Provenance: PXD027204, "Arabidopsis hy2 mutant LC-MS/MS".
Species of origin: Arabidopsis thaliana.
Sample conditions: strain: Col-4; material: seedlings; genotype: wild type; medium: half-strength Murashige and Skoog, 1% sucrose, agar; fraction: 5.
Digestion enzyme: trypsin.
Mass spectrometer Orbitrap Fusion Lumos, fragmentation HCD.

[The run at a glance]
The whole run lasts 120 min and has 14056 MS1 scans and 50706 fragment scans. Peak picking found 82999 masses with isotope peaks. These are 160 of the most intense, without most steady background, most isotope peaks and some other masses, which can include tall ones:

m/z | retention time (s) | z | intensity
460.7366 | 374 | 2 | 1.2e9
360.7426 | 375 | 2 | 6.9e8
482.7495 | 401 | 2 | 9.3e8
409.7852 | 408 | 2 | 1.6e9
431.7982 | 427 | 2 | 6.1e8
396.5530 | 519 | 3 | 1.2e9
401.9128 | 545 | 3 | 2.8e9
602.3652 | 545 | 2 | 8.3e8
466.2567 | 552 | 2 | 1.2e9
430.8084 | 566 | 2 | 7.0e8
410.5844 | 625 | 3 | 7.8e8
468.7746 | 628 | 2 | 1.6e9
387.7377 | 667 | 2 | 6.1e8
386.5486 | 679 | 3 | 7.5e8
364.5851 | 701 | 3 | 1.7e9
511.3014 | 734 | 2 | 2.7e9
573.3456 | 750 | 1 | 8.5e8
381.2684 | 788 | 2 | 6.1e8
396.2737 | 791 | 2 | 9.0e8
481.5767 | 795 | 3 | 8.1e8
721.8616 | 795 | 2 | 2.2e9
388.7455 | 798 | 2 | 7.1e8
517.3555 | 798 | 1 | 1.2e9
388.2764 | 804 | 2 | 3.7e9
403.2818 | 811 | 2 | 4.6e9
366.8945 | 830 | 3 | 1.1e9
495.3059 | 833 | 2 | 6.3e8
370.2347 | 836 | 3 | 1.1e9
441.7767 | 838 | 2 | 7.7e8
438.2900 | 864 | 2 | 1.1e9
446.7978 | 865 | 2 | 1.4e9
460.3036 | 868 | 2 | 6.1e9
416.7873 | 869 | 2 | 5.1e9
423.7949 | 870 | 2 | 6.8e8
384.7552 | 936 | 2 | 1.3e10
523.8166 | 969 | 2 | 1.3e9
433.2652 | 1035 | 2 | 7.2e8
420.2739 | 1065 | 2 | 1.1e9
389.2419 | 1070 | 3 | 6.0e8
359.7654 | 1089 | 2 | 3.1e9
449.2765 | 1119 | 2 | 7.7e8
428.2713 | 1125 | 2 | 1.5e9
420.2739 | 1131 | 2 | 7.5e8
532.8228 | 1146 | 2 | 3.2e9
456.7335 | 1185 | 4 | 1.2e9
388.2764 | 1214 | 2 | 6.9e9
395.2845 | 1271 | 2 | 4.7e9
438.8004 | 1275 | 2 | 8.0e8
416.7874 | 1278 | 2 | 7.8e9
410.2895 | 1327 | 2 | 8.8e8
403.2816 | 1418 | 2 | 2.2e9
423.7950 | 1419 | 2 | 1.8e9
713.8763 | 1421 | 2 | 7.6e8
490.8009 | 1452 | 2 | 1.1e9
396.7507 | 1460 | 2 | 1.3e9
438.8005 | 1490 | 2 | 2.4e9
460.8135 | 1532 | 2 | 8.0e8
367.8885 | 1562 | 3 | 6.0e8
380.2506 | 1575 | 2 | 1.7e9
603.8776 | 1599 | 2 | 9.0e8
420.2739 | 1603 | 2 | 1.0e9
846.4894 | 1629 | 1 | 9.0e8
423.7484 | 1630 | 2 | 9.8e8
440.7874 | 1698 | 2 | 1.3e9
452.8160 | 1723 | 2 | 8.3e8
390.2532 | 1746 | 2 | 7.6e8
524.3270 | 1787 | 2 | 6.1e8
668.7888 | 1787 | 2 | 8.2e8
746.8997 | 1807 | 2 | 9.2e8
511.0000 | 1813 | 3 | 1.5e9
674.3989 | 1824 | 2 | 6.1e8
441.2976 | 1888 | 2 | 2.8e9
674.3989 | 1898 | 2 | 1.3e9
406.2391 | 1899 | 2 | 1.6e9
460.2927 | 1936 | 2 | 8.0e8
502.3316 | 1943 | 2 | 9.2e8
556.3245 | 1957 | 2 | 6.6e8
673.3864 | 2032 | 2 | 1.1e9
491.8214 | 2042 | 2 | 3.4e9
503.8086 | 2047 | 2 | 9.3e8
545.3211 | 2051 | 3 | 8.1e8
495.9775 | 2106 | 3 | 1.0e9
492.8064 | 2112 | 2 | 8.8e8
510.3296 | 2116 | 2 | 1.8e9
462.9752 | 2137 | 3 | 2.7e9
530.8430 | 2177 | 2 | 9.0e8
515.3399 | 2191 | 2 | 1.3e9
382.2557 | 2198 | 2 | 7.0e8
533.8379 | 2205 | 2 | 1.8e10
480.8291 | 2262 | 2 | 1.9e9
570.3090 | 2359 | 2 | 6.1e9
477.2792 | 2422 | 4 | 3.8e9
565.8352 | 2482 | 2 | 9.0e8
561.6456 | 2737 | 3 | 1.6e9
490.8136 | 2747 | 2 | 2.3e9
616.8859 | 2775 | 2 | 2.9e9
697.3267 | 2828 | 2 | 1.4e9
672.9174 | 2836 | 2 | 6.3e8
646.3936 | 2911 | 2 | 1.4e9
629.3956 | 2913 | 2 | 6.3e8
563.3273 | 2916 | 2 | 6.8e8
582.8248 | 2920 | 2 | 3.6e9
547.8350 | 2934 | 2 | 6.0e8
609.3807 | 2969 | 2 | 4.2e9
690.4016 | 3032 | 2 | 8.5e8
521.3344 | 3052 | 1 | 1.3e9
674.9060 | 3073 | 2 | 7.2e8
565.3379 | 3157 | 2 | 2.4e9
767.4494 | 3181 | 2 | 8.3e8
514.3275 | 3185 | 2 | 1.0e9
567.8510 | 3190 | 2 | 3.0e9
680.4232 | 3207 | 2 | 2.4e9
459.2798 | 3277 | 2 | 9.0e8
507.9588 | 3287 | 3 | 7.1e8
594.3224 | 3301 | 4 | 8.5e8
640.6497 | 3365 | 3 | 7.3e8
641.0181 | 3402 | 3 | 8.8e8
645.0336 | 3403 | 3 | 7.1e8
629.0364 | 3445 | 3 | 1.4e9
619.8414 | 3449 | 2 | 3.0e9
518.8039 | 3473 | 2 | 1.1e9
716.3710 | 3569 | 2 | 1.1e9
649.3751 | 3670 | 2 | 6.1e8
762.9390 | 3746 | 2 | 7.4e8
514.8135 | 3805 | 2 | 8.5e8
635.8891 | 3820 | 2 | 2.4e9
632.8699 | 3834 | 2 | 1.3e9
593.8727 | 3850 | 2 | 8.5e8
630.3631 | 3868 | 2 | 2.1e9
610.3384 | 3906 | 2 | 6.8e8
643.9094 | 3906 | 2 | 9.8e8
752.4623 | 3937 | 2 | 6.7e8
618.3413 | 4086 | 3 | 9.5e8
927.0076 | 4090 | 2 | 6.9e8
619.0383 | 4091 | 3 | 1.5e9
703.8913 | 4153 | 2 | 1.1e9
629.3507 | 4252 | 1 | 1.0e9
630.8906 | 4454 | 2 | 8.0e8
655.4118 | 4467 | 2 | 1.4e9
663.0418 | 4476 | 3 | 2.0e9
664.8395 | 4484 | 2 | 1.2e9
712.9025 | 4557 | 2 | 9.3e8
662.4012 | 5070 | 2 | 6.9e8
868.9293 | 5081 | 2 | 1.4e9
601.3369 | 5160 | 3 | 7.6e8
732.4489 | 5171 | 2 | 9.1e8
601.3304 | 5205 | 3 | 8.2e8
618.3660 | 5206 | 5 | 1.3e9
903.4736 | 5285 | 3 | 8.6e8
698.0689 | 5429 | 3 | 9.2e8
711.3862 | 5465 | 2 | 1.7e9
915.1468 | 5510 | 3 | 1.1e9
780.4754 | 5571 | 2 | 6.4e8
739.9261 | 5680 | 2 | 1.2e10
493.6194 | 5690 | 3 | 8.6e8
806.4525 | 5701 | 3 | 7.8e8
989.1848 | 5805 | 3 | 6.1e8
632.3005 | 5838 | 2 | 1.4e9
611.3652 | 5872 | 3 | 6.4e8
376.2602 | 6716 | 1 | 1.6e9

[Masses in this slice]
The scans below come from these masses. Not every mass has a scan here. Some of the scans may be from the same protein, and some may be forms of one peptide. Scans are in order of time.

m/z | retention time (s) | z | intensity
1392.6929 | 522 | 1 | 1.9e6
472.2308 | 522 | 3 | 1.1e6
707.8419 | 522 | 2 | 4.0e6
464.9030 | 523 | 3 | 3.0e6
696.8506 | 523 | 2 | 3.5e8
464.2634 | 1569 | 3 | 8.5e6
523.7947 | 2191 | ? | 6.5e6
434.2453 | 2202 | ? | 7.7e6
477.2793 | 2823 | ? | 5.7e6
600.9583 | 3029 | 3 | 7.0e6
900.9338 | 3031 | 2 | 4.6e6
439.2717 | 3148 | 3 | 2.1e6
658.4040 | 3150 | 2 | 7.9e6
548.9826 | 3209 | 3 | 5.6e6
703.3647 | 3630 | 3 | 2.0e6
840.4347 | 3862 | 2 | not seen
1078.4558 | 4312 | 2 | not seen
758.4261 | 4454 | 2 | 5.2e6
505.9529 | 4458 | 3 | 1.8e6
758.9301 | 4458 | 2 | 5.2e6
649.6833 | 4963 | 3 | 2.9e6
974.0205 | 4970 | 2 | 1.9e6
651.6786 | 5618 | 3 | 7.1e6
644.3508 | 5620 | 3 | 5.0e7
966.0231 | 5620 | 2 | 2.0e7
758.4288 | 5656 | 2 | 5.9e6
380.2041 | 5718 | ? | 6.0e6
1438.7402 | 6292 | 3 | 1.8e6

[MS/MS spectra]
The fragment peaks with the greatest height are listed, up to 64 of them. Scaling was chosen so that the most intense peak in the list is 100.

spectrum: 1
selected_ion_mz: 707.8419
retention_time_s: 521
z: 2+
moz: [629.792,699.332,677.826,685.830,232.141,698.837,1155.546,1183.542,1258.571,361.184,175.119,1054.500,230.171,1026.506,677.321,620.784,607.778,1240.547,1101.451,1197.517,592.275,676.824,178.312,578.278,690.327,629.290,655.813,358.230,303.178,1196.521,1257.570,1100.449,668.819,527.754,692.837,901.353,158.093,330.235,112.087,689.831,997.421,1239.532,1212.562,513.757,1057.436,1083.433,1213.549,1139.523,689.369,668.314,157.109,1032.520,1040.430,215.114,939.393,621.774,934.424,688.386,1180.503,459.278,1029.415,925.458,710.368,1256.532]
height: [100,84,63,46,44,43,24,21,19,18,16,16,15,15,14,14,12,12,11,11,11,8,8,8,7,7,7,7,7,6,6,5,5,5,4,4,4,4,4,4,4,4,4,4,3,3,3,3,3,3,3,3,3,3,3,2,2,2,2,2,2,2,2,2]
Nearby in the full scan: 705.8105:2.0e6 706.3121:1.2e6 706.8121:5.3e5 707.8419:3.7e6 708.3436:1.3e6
Interpretation: (+229.16)-QTTQASGEEGR plus a sodium ion in place of a proton (+21.982 Da), site not determined (90%)
Protein: RNA-binding protein CP33, chloroplastic (CP33, Q39061)
Fragment matches: 112.09 is imm. R-NH3 | 157.11 is y1-H2O | 158.09 is y1-NH3 | 175.12 is y1 | 215.11 is y2-NH3 | 230.17 is cleaved tag | 232.14 is y2 | 330.24 is a1 | 358.23 is b1 | 361.18 is y3 | 459.28 is b2 | 688.39 is b4 | 698.84 is p-H2O(2+) | 699.33 is p-NH3(2+) | 1026.51 is a8 | 1040.43 is y10-NH3 | 1054.50 is b8 | 1155.55 is a9 | 1183.54 is b9

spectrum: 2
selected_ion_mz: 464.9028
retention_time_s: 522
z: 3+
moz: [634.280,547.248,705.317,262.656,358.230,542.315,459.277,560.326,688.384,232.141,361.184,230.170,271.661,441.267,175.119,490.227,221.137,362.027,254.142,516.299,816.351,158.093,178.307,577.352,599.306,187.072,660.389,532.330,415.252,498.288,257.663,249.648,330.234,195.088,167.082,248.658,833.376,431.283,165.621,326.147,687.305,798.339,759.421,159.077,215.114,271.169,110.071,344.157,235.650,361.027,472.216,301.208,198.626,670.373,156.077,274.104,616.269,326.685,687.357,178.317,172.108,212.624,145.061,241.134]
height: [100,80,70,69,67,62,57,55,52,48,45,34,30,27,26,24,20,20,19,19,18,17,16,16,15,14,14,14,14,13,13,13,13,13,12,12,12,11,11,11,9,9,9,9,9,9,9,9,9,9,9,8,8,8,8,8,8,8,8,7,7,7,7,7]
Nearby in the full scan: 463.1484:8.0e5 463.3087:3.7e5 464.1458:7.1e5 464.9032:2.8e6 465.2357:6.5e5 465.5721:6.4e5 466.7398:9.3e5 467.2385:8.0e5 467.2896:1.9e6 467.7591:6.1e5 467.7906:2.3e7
Compared with scan 1, this peptide measures about 21.98 Da lighter. Shared peaks include that scan's b1, b2, b4, y1, y2 and y3.
Interpretation: (+229.16)-QTTQASGEEGR (99%)
Protein: RNA-binding protein CP33, chloroplastic (CP33, Q39061)
Fragment matches: 145.06 is internal SG | 158.09 is y1-NH3 | 159.08 is internal AS | 175.12 is y1 | 187.07 is internal GE | 215.11 is y2-NH3 | 230.17 is cleaved tag | 232.14 is y2 | 274.10 is internal SGE | 330.23 is a1 | 344.16 is y3-NH3 | 358.23 is b1 | 361.18 is y3 | 431.28 is a2 | 441.27 is b2-H2O | 459.28 is b2 | 472.22 is y4-H2O | 490.23 is y4 | 532.33 is a3 | 542.32 is b3-H2O | 547.25 is y5 | 560.33 is b3 | 616.27 is y6-H2O | 634.28 is y6 | 660.39 is a4 | 670.37 is b4-H2O | 687.31 is y7-H2O | 688.38 is b4 | 705.32 is y7 | 759.42 is b5 | 816.35 is y8-NH3 | 833.38 is y8

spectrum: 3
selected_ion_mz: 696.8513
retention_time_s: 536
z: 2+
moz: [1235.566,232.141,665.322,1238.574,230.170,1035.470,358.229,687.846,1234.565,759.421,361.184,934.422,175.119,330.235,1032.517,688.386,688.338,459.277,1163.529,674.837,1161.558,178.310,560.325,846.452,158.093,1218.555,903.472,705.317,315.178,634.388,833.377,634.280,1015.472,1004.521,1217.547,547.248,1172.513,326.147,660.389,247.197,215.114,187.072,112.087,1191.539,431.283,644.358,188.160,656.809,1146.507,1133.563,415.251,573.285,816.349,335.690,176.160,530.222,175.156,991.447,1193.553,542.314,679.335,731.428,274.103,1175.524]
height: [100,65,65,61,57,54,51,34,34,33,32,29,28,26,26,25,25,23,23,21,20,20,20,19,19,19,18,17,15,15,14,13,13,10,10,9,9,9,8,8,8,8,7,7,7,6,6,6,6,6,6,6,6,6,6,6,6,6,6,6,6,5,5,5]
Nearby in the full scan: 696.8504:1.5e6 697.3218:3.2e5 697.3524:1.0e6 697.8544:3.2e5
Same neutral mass as scan 2, at another charge and at about the same time. The peaks in common include scan 2's b5, y1, y2, y3, y5, y6, y7 and y8.
Interpretation: (+229.16)-QTTQASGEEGR (99%)
Protein: RNA-binding protein CP33, chloroplastic (CP33, Q39061)
Fragment matches: 112.09 is imm. R-NH3 | 158.09 is y1-NH3 | 175.12 is y1 | 187.07 is internal GE | 215.11 is y2-NH3 | 230.17 is cleaved tag | 232.14 is y2 | 274.10 is internal SGE | 330.24 is a1 | 358.23 is b1 | 361.18 is y3 | 431.28 is a2 | 459.28 is b2 | 530.22 is y5-NH3 | 542.31 is b3-H2O | 547.25 is y5 | 560.33 is b3 | 634.28 is y6 | 660.39 is a4 | 687.85 is p-H2O(2+) | 688.34 is p-NH3(2+) | 688.39 is b4 | 705.32 is y7 | 731.43 is a5 | 759.42 is b5 | 816.35 is y8-NH3 | 833.38 is y8 | 846.45 is b6 | 903.47 is b7 | 934.42 is y9 | 1004.52 is a8 | 1032.52 is b8 | 1035.47 is y10 | 1133.56 is a9 | 1161.56 is b9

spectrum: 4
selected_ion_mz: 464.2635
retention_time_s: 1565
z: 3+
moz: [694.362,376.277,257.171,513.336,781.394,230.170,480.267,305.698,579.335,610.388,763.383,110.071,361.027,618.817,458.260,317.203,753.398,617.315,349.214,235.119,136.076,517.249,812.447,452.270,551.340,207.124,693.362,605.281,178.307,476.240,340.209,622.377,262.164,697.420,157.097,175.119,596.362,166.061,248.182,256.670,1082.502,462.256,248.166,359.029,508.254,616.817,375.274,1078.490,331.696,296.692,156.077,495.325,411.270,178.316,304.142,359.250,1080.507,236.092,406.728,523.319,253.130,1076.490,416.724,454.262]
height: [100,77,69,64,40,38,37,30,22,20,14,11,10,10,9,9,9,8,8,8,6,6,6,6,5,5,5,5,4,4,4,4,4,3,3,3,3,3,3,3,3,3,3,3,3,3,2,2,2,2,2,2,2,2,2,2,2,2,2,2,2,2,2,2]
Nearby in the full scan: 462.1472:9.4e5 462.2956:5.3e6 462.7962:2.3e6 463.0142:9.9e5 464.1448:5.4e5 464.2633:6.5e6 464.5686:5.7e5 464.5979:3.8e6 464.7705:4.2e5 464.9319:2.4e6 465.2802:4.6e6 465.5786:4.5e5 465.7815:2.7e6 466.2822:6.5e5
Interpretation: (+229.16)-SYVDSPHK(+229.16) (99%)
Protein: RNA-binding protein CP33, chloroplastic (CP33, Q39061)
Fragment matches: 110.07 is imm. H | 136.08 is imm. Y | 207.12 is internal PH-CO | 230.17 is cleaved tag | 235.12 is internal PH | 257.17 is y2(2+) | 305.70 is y3(2+) | 317.20 is b1 | 340.21 is y4-H2O(2+) | 349.21 is y4(2+) | 359.25 is y1-NH3 | 376.28 is y1 | 406.73 is y5(2+) | 452.27 is a2 | 458.26 is p-H2O(3+) | 462.26 is b2-H2O | 480.27 is b2 | 495.33 is y2-H2O | 508.25 is b7(2+) | 513.34 is y2 | 551.34 is a3 | 579.34 is b3 | 610.39 is y3 | 694.36 is b4 | 697.42 is y4 | 753.40 is a5 | 763.38 is b5-H2O | 781.39 is b5 | 812.45 is y5

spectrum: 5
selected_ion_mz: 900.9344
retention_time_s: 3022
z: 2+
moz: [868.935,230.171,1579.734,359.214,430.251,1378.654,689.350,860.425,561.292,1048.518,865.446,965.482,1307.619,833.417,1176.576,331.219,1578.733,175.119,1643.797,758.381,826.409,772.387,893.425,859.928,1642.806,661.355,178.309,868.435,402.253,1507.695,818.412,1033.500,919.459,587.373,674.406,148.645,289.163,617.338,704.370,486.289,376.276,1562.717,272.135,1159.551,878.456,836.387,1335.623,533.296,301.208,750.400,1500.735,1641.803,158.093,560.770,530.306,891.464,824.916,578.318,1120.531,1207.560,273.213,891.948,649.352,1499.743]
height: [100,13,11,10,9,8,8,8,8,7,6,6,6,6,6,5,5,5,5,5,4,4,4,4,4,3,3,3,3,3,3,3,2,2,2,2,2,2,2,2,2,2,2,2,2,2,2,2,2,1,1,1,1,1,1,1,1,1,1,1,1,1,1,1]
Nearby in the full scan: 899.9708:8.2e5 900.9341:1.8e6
Interpretation: (+229.16)-EAMQM(+15.99)FNSSQIGGR (99%)
Protein: RNA-binding protein CP33, chloroplastic (CP33, Q39061)
Fragment matches: 158.09 is y1-NH3 | 175.12 is y1 | 230.17 is cleaved tag | 272.14 is y3-NH3 | 289.16 is y3 | 331.22 is a1 | 359.21 is b1 | 430.25 is b2 | 530.31 is y5 | 533.30 is a3 | 561.29 is b3 | 617.34 is y6 | 661.36 is a4 | 689.35 is b4 | 704.37 is y7 | 772.39 is b5-CH4SO | 818.41 is y8 | 836.39 is b5 | 868.94 is p-CH4SO(2+) | 919.46 is b6-CH4SO | 965.48 is y9 | 1033.50 is b7-CH4SO | 1048.52 is y10-CH4SO | 1120.53 is b8-CH4SO | 1176.58 is y11-CH4SO | 1207.56 is b9-CH4SO | 1307.62 is y12-CH4SO | 1335.62 is b10-CH4SO | 1378.65 is y13-CH4SO

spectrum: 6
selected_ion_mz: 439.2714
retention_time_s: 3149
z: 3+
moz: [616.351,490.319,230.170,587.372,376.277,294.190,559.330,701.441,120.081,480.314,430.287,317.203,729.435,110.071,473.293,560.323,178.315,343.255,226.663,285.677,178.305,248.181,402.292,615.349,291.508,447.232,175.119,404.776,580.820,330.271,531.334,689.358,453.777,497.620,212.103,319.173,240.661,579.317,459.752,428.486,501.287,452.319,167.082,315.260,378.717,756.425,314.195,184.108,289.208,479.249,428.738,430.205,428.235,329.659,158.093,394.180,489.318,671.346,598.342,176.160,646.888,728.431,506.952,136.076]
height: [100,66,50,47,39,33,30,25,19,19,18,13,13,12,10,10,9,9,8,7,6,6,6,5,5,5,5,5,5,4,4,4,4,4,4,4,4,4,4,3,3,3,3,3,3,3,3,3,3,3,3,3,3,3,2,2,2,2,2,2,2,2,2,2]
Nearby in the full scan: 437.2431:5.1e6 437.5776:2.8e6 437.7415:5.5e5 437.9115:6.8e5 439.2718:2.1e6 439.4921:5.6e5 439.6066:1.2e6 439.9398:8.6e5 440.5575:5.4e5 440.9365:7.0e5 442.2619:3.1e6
Interpretation: (+229.16)-SLEGLPNK(+229.16) (99%)
Protein: Coenzyme Q-binding protein COQ10 START domain-containing protein (At4g01883, A0A5S9XPB8)
Fragment matches: 184.11 is internal PN-CO | 212.10 is internal PN | 230.17 is cleaved tag | 285.68 is y3-NH3(2+) | 289.21 is a1 | 294.19 is y3(2+) | 317.20 is b1 | 376.28 is y1 | 402.29 is a2 | 430.29 is b2 | 473.29 is y2-NH3 | 490.32 is y2 | 531.33 is a3 | 559.33 is b3 | 587.37 is y3 | 598.34 is b4-H2O | 616.35 is b4 | 701.44 is a5 | 729.44 is b5

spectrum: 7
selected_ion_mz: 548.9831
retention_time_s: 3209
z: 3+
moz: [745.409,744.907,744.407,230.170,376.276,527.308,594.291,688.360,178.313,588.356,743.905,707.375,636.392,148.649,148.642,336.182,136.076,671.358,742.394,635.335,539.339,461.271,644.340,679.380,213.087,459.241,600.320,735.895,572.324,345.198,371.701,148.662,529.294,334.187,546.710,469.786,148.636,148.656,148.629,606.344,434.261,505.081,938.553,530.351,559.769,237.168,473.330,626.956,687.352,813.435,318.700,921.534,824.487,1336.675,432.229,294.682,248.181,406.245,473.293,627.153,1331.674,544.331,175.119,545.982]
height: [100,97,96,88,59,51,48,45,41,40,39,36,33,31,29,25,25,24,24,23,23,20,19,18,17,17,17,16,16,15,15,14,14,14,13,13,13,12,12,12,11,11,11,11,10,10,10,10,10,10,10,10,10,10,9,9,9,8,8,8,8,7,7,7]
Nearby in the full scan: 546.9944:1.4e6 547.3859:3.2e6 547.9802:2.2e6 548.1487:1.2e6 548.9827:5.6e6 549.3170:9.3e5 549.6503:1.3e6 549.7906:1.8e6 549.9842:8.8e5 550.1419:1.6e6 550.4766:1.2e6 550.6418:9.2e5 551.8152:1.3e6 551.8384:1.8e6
Interpretation: (+229.16)-GFC(+57.02)IPPRPDK(+229.16) (98%)
Protein: Sorting nexin 2A (SNX2A, Q8L5Z7) (or a close relative)
Fragment matches: 230.17 is cleaved tag | 294.68 is y3(2+) | 376.28 is y1 | 434.26 is b2 | 461.27 is y6-NH3(2+) | 469.79 is y6(2+) | 473.29 is y2-H2O | 529.29 is b7(2+) | 588.36 is y3 | 594.29 is b3 | 606.34 is y8(2+) | 635.34 is b9(2+) | 671.36 is y9-NH3(2+) | 679.38 is a4 | 707.38 is b4 | 824.49 is y5-NH3 | 921.53 is y6-NH3

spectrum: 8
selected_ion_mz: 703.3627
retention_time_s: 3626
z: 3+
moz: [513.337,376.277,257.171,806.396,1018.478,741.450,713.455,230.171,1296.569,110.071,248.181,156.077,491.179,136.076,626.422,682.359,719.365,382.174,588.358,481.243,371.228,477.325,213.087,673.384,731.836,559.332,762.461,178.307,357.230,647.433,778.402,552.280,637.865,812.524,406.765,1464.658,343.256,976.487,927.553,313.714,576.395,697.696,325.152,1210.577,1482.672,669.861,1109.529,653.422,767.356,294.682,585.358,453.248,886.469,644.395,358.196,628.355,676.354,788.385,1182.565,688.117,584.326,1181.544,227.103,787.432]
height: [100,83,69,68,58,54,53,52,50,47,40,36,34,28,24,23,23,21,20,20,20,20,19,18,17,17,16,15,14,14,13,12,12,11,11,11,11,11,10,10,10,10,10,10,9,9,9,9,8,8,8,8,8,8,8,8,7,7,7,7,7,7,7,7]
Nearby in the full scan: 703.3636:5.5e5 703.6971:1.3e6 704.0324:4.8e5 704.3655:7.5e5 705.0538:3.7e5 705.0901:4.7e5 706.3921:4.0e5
Interpretation: (+229.16)-LSEC(+57.02)SPDYDVSIHK(+229.16) (99%)
Protein: DNA polymerase II subunit B4 (NF-YB11, Q9ZQH2)
Fragment matches: 110.07 is imm. H | 136.08 is imm. Y | 213.09 is internal PD | 230.17 is cleaved tag | 257.17 is y2(2+) | 313.71 is y3(2+) | 343.26 is b1 | 357.23 is y4(2+) | 376.28 is y1 | 406.77 is y5(2+) | 491.18 is internal PDYD | 513.34 is y2 | 559.33 is b3 | 626.42 is y3 | 697.70 is p-NH3(3+) | 713.46 is y4 | 719.37 is b4 | 778.40 is a5 | 788.39 is b5-H2O | 806.40 is b5 | 812.52 is y5 | 927.55 is y6 | 1018.48 is b7 | 1181.54 is b8 | 1296.57 is b9 | 1464.66 is b11-H2O | 1482.67 is b11

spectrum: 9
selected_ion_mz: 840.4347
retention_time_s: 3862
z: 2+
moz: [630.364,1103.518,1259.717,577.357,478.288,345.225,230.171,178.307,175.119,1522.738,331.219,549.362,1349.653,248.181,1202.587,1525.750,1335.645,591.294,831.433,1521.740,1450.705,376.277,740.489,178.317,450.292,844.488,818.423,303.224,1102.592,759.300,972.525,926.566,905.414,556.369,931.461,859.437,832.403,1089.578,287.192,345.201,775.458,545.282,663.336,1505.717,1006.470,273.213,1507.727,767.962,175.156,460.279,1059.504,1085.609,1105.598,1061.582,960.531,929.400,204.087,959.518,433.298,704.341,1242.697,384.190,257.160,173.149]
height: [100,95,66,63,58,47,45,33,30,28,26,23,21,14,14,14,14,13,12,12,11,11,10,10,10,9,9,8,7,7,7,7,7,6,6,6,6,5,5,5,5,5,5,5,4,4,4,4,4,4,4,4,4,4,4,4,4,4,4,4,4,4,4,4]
Interpretation: (+229.16)-TFVPTGQEMDAVR (99%)
Protein: hypothetical protein (At3g05940, A0A384L8C2)
Fragment matches: 175.12 is y1 | 230.17 is cleaved tag | 257.16 is y2-NH3 | 303.22 is a1 | 331.22 is b1 | 345.23 is y3 | 384.19 is internal PTGQ | 450.29 is a2 | 460.28 is b2-H2O | 478.29 is b2 | 549.36 is a3 | 577.36 is b3 | 591.29 is y5 | 775.46 is b5 | 831.43 is p-H2O(2+) | 905.41 is y8 | 960.53 is b7 | 1006.47 is y9 | 1061.58 is a8 | 1089.58 is b8 | 1103.52 is y10 | 1202.59 is y11 | 1335.65 is b10 | 1349.65 is y12

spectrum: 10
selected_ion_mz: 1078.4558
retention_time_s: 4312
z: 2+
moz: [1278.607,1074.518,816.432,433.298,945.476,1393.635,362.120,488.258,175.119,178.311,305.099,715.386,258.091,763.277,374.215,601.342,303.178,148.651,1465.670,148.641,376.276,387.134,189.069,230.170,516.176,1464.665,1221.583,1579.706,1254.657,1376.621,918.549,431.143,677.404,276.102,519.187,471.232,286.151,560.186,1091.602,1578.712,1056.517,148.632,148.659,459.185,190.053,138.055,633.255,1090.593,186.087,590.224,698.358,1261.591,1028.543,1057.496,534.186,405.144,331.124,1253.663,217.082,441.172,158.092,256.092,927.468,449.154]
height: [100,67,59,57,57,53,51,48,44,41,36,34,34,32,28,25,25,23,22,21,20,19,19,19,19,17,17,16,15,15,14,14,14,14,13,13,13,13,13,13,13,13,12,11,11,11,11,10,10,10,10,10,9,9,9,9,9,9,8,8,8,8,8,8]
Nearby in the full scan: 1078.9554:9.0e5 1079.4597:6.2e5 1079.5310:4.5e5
Interpretation: (+42.01)-MMGSENADGFEETNLNAQR (99%)
Protein: Sorting nexin 2A (SNX2A, Q8L5Z7)
Fragment matches: 158.09 is y1-NH3 | 175.12 is y1 | 186.09 is internal NA | 189.07 is internal MG | 217.08 is internal SE | 258.09 is internal MGS-H2O | 276.10 is internal MGS | 286.15 is y2-NH3 | 303.18 is y2 | 305.10 is b2 | 331.12 is internal SEN | 362.12 is b3 | 374.22 is y3 | 405.14 is internal MGSE | 431.14 is b4-H2O | 449.15 is b4 | 471.23 is y4-NH3 | 488.26 is y4 | 560.19 is b5-H2O | 601.34 is y5 | 698.36 is y6-NH3 | 715.39 is y6 | 763.28 is b7 | 816.43 is y7 | 927.47 is y8-H2O | 945.48 is y8 | 1056.52 is y9-H2O | 1057.50 is y9-NH3 | 1074.52 is y9 | 1221.58 is y10 | 1261.59 is y11-NH3 | 1278.61 is y11 | 1393.64 is y12 | 1464.67 is y13 | 1465.67 is y13 M+1 | 1578.71 is y14 | 1579.71 is y14 M+1

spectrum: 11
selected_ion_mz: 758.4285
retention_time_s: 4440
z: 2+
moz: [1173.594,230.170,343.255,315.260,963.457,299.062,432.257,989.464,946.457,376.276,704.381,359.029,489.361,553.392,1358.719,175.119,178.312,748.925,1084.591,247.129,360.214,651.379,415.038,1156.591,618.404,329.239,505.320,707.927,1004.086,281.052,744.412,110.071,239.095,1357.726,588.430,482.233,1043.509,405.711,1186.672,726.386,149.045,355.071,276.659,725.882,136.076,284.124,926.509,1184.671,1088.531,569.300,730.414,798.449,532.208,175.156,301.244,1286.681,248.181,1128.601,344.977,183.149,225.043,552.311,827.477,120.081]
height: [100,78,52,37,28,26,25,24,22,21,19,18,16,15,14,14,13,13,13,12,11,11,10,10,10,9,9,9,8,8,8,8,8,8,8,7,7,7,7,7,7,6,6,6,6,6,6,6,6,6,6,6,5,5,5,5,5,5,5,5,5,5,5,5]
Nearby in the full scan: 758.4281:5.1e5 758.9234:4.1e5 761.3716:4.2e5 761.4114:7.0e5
Interpretation: (+229.16)-LPLPMSTDVASR (90%)
Protein: Sorting nexin 2A (SNX2A, Q8L5Z7)
Fragment matches: 175.12 is y1 | 230.17 is cleaved tag | 315.26 is a1 | 343.26 is b1 | 432.26 is y4 | 482.23 is y9(2+) | 532.21 is internal PMSTD | 553.39 is b3 | 963.46 is y9 | 1084.59 is b8 | 1173.59 is y11
Probably mixed in: (+229.16)-HNAVFQVPDASK(+229.16)PEGTVAHVLK(+229.16), 4+, precursor 758.69. Ions: 376.28 is y1 | 489.36 is y2 | 552.31 is b3 | 588.43 is y3 | 651.38 is b4 | 798.45 is b5 | 926.51 is b6

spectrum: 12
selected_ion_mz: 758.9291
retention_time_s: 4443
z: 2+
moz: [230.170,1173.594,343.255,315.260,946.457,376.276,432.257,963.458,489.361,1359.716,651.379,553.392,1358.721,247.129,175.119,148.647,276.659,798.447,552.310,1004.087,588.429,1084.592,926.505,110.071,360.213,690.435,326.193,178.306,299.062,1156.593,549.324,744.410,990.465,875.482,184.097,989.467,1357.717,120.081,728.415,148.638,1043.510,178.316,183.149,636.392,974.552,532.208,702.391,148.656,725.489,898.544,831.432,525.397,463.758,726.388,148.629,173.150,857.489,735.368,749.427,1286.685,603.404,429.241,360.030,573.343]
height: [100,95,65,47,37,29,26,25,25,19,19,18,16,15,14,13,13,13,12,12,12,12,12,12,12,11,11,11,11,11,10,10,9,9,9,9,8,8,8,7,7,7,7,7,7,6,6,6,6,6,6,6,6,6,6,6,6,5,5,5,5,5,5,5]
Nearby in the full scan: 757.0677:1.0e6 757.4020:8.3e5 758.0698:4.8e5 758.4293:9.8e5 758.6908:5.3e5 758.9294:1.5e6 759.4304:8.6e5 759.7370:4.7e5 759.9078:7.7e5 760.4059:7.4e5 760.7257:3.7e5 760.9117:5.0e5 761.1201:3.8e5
Interpretation: (+229.16)-LPLPMSTDVASR as its M+1 isotope (50%) / something unlisted (50%)
Protein: Sorting nexin 2A (SNX2A, Q8L5Z7), if the peptide is right
Fragment matches: 175.12 is y1 | 230.17 is cleaved tag | 315.26 is a1 | 343.26 is b1 | 432.26 is y4 | 525.40 is a3 | 532.21 is internal PMSTD | 553.39 is b3 | 735.37 is y7 | 749.43 is p-H2O(2+) | 963.46 is y9 | 1084.59 is b8 | 1173.59 is y11

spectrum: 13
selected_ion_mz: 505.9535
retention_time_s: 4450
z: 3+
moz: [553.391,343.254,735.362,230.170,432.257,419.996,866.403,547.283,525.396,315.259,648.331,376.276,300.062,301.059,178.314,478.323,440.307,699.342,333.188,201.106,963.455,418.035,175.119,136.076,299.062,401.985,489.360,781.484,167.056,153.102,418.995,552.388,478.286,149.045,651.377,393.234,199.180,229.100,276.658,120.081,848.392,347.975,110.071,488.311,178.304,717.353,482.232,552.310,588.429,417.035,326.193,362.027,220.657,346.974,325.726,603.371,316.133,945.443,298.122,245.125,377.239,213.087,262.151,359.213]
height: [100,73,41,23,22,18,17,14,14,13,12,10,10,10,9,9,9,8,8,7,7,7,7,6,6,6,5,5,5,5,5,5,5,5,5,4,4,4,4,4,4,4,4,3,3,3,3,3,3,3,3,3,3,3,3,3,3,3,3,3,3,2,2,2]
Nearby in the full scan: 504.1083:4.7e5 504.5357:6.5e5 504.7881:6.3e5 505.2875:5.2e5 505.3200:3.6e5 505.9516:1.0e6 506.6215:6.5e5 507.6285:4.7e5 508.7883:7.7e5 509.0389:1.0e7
The same neutral mass as scan 11, at another charge and at about the same time. The peaks in common include scan 11's b1, b3, y1, y4, y9 and y9(2+).
Interpretation: (+229.16)-LPLPMSTDVASR (99%)
Protein: Sorting nexin 2A (SNX2A, Q8L5Z7)
Fragment matches: 175.12 is y1 | 201.11 is internal PM-CO | 229.10 is internal PM | 230.17 is cleaved tag | 245.13 is y2-NH3 | 262.15 is y2 | 298.12 is internal PMS-H2O | 315.26 is a1 | 316.13 is internal PMS | 333.19 is y3 | 343.25 is b1 | 432.26 is y4 | 440.31 is b2 | 482.23 is y9(2+) | 525.40 is a3 | 547.28 is y5 | 553.39 is b3 | 648.33 is y6 | 717.35 is y7-H2O | 735.36 is y7 | 781.48 is b5 | 848.39 is y8-H2O | 866.40 is y8 | 945.44 is y9-H2O | 963.46 is y9

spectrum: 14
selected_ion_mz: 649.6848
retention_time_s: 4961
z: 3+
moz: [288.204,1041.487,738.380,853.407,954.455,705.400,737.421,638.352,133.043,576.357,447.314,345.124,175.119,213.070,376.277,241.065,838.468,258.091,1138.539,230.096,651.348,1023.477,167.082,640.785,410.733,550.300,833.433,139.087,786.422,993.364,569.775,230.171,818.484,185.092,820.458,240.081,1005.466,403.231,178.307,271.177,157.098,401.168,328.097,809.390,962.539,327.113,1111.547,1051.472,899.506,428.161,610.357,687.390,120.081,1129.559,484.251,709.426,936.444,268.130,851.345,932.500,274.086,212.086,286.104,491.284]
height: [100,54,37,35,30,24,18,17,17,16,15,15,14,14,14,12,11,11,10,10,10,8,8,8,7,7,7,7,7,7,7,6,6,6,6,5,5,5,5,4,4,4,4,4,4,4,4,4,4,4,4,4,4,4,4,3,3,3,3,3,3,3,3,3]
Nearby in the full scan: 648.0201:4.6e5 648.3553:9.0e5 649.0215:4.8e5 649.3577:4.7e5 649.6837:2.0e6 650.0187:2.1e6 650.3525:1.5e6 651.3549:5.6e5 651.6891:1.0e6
Interpretation: (+229.16)-GFGFVTM(+15.99)GSIEEAK(+229.16) (99%)
Protein: RNA-binding protein CP33, chloroplastic (CP33, Q39061)
Fragment matches: 120.08 is imm. F | 230.17 is cleaved tag | 376.28 is y1 | 447.31 is y2 | 491.28 is b3 | 576.36 is y3 | 610.36 is a4 | 638.35 is b4 | 687.39 is y4-H2O | 705.40 is y4 | 709.43 is a5 | 737.42 is b5 | 818.48 is y5 | 820.46 is b6-H2O | 838.47 is b6 | 962.54 is y7 | 1111.55 is b9-H2O | 1129.56 is b9

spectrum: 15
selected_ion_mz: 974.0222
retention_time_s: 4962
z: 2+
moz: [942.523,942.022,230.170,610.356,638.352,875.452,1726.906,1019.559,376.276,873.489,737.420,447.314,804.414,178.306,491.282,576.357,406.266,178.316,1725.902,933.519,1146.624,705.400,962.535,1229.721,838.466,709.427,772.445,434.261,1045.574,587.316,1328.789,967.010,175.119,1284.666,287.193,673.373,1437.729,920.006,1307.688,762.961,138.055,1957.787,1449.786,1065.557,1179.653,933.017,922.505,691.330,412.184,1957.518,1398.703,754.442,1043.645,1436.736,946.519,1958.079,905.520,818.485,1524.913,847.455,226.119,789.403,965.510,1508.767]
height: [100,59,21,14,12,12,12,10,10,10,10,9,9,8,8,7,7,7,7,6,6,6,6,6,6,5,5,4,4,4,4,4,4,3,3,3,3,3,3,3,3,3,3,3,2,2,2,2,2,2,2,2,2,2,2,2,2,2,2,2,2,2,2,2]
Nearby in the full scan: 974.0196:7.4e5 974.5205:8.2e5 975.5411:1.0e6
Same neutral mass as scan 14, in a different charge state and at about the same time. Shared peaks include that scan's b5, b6, y1, y2, y3, y4, y5 and y7.
Interpretation: (+229.16)-GFGFVTM(+15.99)GSIEEAK(+229.16) (99%)
Protein: RNA-binding protein CP33, chloroplastic (CP33, Q39061)
Fragment matches: 230.17 is cleaved tag | 287.19 is b1 | 376.28 is y1 | 406.27 is a2 | 434.26 is b2 | 447.31 is y2 | 491.28 is b3 | 576.36 is y3 | 610.36 is a4 | 638.35 is b4 | 705.40 is y4 | 709.43 is a5 | 737.42 is b5 | 818.49 is y5 | 838.47 is b6 | 905.52 is y6 | 942.02 is p-CH4SO(2+) | 942.52 is p-CH4SO(2+) M+1 | 962.54 is y7 | 965.51 is p-NH3(2+) | 1045.57 is y8-CH4SO | 1065.56 is b9-CH4SO | 1146.62 is y9-CH4SO | 1307.69 is b11-CH4SO | 1436.74 is b12-CH4SO | 1437.73 is b12-CH4SO M+1 | 1449.79 is y12-CH4SO

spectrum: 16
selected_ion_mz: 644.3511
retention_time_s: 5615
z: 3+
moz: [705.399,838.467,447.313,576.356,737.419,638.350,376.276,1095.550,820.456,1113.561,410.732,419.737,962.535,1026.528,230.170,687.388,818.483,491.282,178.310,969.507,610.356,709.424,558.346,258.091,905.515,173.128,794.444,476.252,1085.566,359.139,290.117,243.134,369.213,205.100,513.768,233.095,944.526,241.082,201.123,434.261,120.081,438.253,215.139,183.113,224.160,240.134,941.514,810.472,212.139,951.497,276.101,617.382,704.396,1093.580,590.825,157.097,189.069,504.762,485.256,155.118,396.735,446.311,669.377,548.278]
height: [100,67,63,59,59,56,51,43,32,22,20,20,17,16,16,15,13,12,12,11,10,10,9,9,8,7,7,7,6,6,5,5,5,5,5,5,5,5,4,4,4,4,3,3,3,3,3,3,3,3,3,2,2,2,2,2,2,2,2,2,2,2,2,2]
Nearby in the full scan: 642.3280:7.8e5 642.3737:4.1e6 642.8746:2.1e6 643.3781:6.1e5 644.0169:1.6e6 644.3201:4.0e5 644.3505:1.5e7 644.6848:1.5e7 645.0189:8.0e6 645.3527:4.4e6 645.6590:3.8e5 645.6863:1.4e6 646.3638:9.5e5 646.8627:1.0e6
Against scan 15, this peptide measures about 16.00 Da lighter. Shared peaks include scan 15's b6, y1, y2, y3, y4, y5, y6 and y7.
Interpretation: (+229.16)-GFGFVTMGSIEEAK(+229.16) (99%)
Protein: RNA-binding protein CP33, chloroplastic (CP33, Q39061)
Fragment matches: 120.08 is imm. F | 173.13 is internal VT-CO | 183.11 is internal VT-H2O | 189.07 is internal MG | 201.12 is internal VT | 205.10 is internal TM-CO | 215.14 is internal IE-CO | 224.16 is y2(2+) | 230.17 is cleaved tag | 233.10 is internal TM | 243.13 is internal IE | 258.09 is internal MGS-H2O | 276.10 is internal MGS | 290.12 is internal TMG | 376.28 is y1 | 434.26 is b2 | 447.31 is y2 | 491.28 is b3 | 558.35 is y3-H2O | 576.36 is y3 | 610.36 is a4 | 638.35 is b4 | 687.39 is y4-H2O | 705.40 is y4 | 709.42 is a5 | 737.42 is b5 | 810.47 is a6 | 818.48 is y5 | 820.46 is b6-H2O | 838.47 is b6 | 905.52 is y6 | 941.51 is a7 | 944.53 is y7-H2O | 951.50 is b7-H2O | 962.54 is y7 | 969.51 is b7 | 1026.53 is b8 | 1085.57 is a9 | 1093.58 is y8 | 1095.55 is b9-H2O | 1113.56 is b9

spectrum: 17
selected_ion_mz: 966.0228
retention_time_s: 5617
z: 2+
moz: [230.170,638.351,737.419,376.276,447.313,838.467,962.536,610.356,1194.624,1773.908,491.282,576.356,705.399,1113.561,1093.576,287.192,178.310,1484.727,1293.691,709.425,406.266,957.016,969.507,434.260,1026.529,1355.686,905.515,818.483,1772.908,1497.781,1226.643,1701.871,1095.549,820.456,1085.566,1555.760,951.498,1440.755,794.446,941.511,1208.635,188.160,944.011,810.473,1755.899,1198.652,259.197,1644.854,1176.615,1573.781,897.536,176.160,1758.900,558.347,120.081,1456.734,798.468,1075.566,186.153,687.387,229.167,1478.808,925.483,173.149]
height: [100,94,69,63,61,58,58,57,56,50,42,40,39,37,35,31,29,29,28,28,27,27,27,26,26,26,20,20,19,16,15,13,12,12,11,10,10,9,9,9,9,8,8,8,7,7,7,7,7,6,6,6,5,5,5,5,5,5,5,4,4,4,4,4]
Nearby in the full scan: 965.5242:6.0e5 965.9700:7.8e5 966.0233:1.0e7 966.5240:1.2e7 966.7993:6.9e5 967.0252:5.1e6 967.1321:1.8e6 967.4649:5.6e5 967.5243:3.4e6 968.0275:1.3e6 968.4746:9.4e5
The same neutral mass as scan 16, in a different charge state and at about the same time. The peaks in common include scan 16's y1, y2, y3, y4, y5, y6, y7 and y8.
Interpretation: (+229.16)-GFGFVTMGSIEEAK(+229.16) (99%)
Protein: RNA-binding protein CP33, chloroplastic (CP33, Q39061)
Fragment matches: 120.08 is imm. F | 230.17 is cleaved tag | 259.20 is a1 | 287.19 is b1 | 376.28 is y1 | 406.27 is a2 | 434.26 is b2 | 447.31 is y2 | 491.28 is b3 | 558.35 is y3-H2O | 576.36 is y3 | 610.36 is a4 | 638.35 is b4 | 687.39 is y4-H2O | 705.40 is y4 | 709.43 is a5 | 737.42 is b5 | 810.47 is a6 | 818.48 is y5 | 820.46 is b6-H2O | 838.47 is b6 | 905.52 is y6 | 941.51 is a7 | 951.50 is b7-H2O | 957.02 is p-H2O(2+) | 962.54 is y7 | 969.51 is b7 | 1026.53 is b8 | 1075.57 is y8-H2O | 1085.57 is a9 | 1093.58 is y8 | 1095.55 is b9-H2O | 1113.56 is b9 | 1176.62 is y9-H2O | 1194.62 is y9 | 1198.65 is a10 | 1208.64 is b10-H2O | 1226.64 is b10 | 1293.69 is y10 | 1355.69 is b11 | 1440.76 is y11 | 1456.73 is a12 | 1484.73 is b12 | 1497.78 is y12 | 1555.76 is b13 | 1644.85 is y13

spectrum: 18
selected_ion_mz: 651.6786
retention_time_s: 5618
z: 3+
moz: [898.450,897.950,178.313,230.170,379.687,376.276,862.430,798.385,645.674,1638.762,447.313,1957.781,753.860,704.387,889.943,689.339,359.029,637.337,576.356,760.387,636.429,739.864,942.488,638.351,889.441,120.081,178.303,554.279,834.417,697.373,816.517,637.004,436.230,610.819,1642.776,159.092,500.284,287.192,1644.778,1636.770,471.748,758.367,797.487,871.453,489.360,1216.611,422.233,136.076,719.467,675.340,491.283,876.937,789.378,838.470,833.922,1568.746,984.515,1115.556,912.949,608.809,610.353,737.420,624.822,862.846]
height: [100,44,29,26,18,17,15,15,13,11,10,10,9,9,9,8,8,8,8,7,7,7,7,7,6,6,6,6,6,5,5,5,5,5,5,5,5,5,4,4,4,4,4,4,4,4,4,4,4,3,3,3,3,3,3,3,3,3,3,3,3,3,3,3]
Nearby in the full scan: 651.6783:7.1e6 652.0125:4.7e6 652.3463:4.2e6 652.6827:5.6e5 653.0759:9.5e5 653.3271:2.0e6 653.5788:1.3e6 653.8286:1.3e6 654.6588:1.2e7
Against scan 16, this peptide measures about 21.98 Da heavier. The peaks in common include scan 16's b3, b4, b5, b6, y1, y2 and y3. Shifted by that mass: that scan's y7 to 984.52, y8 to 1115.56.
Interpretation: (+229.16)-GFGFVTMGSIEEAK(+229.16) with a sodium ion in place of a proton (+21.982 Da) (unlocalised) (90%)
Protein: RNA-binding protein CP33, chloroplastic (CP33, Q39061)
Fragment matches: 120.08 is imm. F | 230.17 is cleaved tag | 287.19 is b1 | 376.28 is y1 | 447.31 is y2 | 491.28 is b3 | 576.36 is y3 | 608.81 is y9(2+) | 610.35 is a4 | 638.35 is b4 | 645.67 is p-H2O(3+) | 737.42 is b5 | 760.39 is y12(2+) | 833.92 is y13(2+) | 834.42 is y13(2+) M+1 | 838.47 is b6 | 984.52 is y7 | 1115.56 is y8 | 1216.61 is y9

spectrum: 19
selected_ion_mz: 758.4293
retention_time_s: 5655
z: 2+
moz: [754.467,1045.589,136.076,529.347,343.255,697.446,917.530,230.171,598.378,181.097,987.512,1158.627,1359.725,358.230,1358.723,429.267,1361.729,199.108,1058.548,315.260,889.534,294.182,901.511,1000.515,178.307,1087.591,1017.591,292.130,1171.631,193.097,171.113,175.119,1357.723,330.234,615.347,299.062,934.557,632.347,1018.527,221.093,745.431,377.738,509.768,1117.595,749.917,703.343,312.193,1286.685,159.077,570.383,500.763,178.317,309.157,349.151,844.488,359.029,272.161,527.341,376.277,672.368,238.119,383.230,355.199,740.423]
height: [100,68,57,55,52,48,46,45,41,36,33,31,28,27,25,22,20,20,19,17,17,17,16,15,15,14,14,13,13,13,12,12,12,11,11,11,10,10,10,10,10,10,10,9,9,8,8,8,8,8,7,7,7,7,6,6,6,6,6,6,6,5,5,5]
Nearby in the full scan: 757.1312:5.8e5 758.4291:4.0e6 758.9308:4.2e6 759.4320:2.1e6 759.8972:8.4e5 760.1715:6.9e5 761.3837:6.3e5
Interpretation: (+229.16)-QAWGSLDALIGR (99%)
Protein: Protein LIGHT-DEPENDENT SHORT HYPOCOTYLS 10 (LSH10, Q9S7R3) (or a close relative)
Fragment matches: 175.12 is y1 | 230.17 is cleaved tag | 330.23 is a1 | 358.23 is b1 | 429.27 is b2 | 529.35 is y5 | 615.35 is b3 | 672.37 is b4 | 749.92 is p-NH3(2+) | 844.49 is y8 | 901.51 is y9 | 987.51 is b7 | 1058.55 is b8 | 1087.59 is y10 | 1158.63 is y11 | 1171.63 is b9

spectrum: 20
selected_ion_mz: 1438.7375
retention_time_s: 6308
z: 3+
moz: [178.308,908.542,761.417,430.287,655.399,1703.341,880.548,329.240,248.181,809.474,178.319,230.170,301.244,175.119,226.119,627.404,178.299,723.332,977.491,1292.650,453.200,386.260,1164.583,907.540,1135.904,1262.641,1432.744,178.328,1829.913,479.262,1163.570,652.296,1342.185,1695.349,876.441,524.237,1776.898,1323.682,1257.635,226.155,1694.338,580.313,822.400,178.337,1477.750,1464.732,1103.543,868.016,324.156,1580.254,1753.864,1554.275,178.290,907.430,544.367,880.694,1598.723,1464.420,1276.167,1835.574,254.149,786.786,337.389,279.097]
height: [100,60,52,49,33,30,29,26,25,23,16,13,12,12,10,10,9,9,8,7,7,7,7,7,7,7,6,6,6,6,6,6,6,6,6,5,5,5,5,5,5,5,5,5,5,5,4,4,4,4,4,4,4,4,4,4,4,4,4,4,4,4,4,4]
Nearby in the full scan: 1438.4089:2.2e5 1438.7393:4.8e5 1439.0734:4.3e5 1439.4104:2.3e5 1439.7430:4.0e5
Interpretation: unidentified

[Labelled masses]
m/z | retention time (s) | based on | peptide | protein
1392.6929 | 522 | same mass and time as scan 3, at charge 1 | (+229.16)-QTTQASGEEGR | CP33
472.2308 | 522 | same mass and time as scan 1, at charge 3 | (+229.16)-QTTQASGEEGR with a sodium ion in place of a proton (+21.982 Da) (unlocalised) | CP33
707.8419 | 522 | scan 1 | (+229.16)-QTTQASGEEGR + a sodium ion in place of a proton (+21.982 Da) (site open) | CP33
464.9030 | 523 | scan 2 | (+229.16)-QTTQASGEEGR | CP33
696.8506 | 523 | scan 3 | (+229.16)-QTTQASGEEGR | CP33
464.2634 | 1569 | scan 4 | (+229.16)-SYVDSPHK(+229.16) | CP33
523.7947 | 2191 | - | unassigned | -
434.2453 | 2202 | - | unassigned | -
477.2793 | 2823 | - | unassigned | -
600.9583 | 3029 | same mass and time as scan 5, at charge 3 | (+229.16)-EAMQM(+15.99)FNSSQIGGR | CP33
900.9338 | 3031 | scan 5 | (+229.16)-EAMQM(+15.99)FNSSQIGGR | CP33
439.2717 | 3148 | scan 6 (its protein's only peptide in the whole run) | (+229.16)-SLEGLPNK(+229.16) | Coenzyme Q-binding protein COQ10 START domain-containing protein (A0A5S9XPB8) (rests on one peptide)
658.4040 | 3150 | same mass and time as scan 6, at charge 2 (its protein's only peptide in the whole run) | (+229.16)-SLEGLPNK(+229.16) | Coenzyme Q-binding protein COQ10 START domain-containing protein (A0A5S9XPB8) (rests on one peptide)
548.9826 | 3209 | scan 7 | (+229.16)-GFC(+57.02)IPPRPDK(+229.16) | SNX2A (or a close relative)
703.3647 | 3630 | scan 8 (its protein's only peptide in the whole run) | (+229.16)-LSEC(+57.02)SPDYDVSIHK(+229.16) | NF-YB11 (rests on one peptide)
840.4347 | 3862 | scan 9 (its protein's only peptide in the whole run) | (+229.16)-TFVPTGQEMDAVR | hypothetical protein (A0A384L8C2) (rests on one peptide)
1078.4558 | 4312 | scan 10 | (+42.01)-MMGSENADGFEETNLNAQR | SNX2A
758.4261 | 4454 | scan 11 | (+229.16)-LPLPMSTDVASR | SNX2A
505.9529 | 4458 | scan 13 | (+229.16)-LPLPMSTDVASR | SNX2A
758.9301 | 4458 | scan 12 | (+229.16)-LPLPMSTDVASR as its M+1 isotope (uncertain) | SNX2A, if the peptide is right
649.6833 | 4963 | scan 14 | (+229.16)-GFGFVTM(+15.99)GSIEEAK(+229.16) | CP33
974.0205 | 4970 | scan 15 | (+229.16)-GFGFVTM(+15.99)GSIEEAK(+229.16) | CP33
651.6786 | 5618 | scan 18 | (+229.16)-GFGFVTMGSIEEAK(+229.16) with a sodium ion in place of a proton (+21.982 Da) (unlocalised) | CP33
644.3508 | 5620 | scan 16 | (+229.16)-GFGFVTMGSIEEAK(+229.16) | CP33
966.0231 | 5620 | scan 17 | (+229.16)-GFGFVTMGSIEEAK(+229.16) | CP33
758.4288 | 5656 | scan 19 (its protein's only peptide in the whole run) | (+229.16)-QAWGSLDALIGR | LSH10 (or a close relative) (rests on one peptide)
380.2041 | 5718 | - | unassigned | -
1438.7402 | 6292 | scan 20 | unassigned | -

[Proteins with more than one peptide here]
- Scans 1, 2, 3, 4, 5, 14, 15, 16, 17 and 18: 4 peptides of RNA-binding protein CP33, chloroplastic (CP33, Q39061). These scans cover residues 107-117, 158-185 and 213-220 of its 329 residues.
- Scans 7, 10, 11 and 13: 3 peptides of Sorting nexin 2A (SNX2A, Q8L5Z7). These scans cover residues 1-19, 218-227 and 277-288 of its 587 residues. 1 of the peptides could also come from a close relative. Scan 12 may belong here too.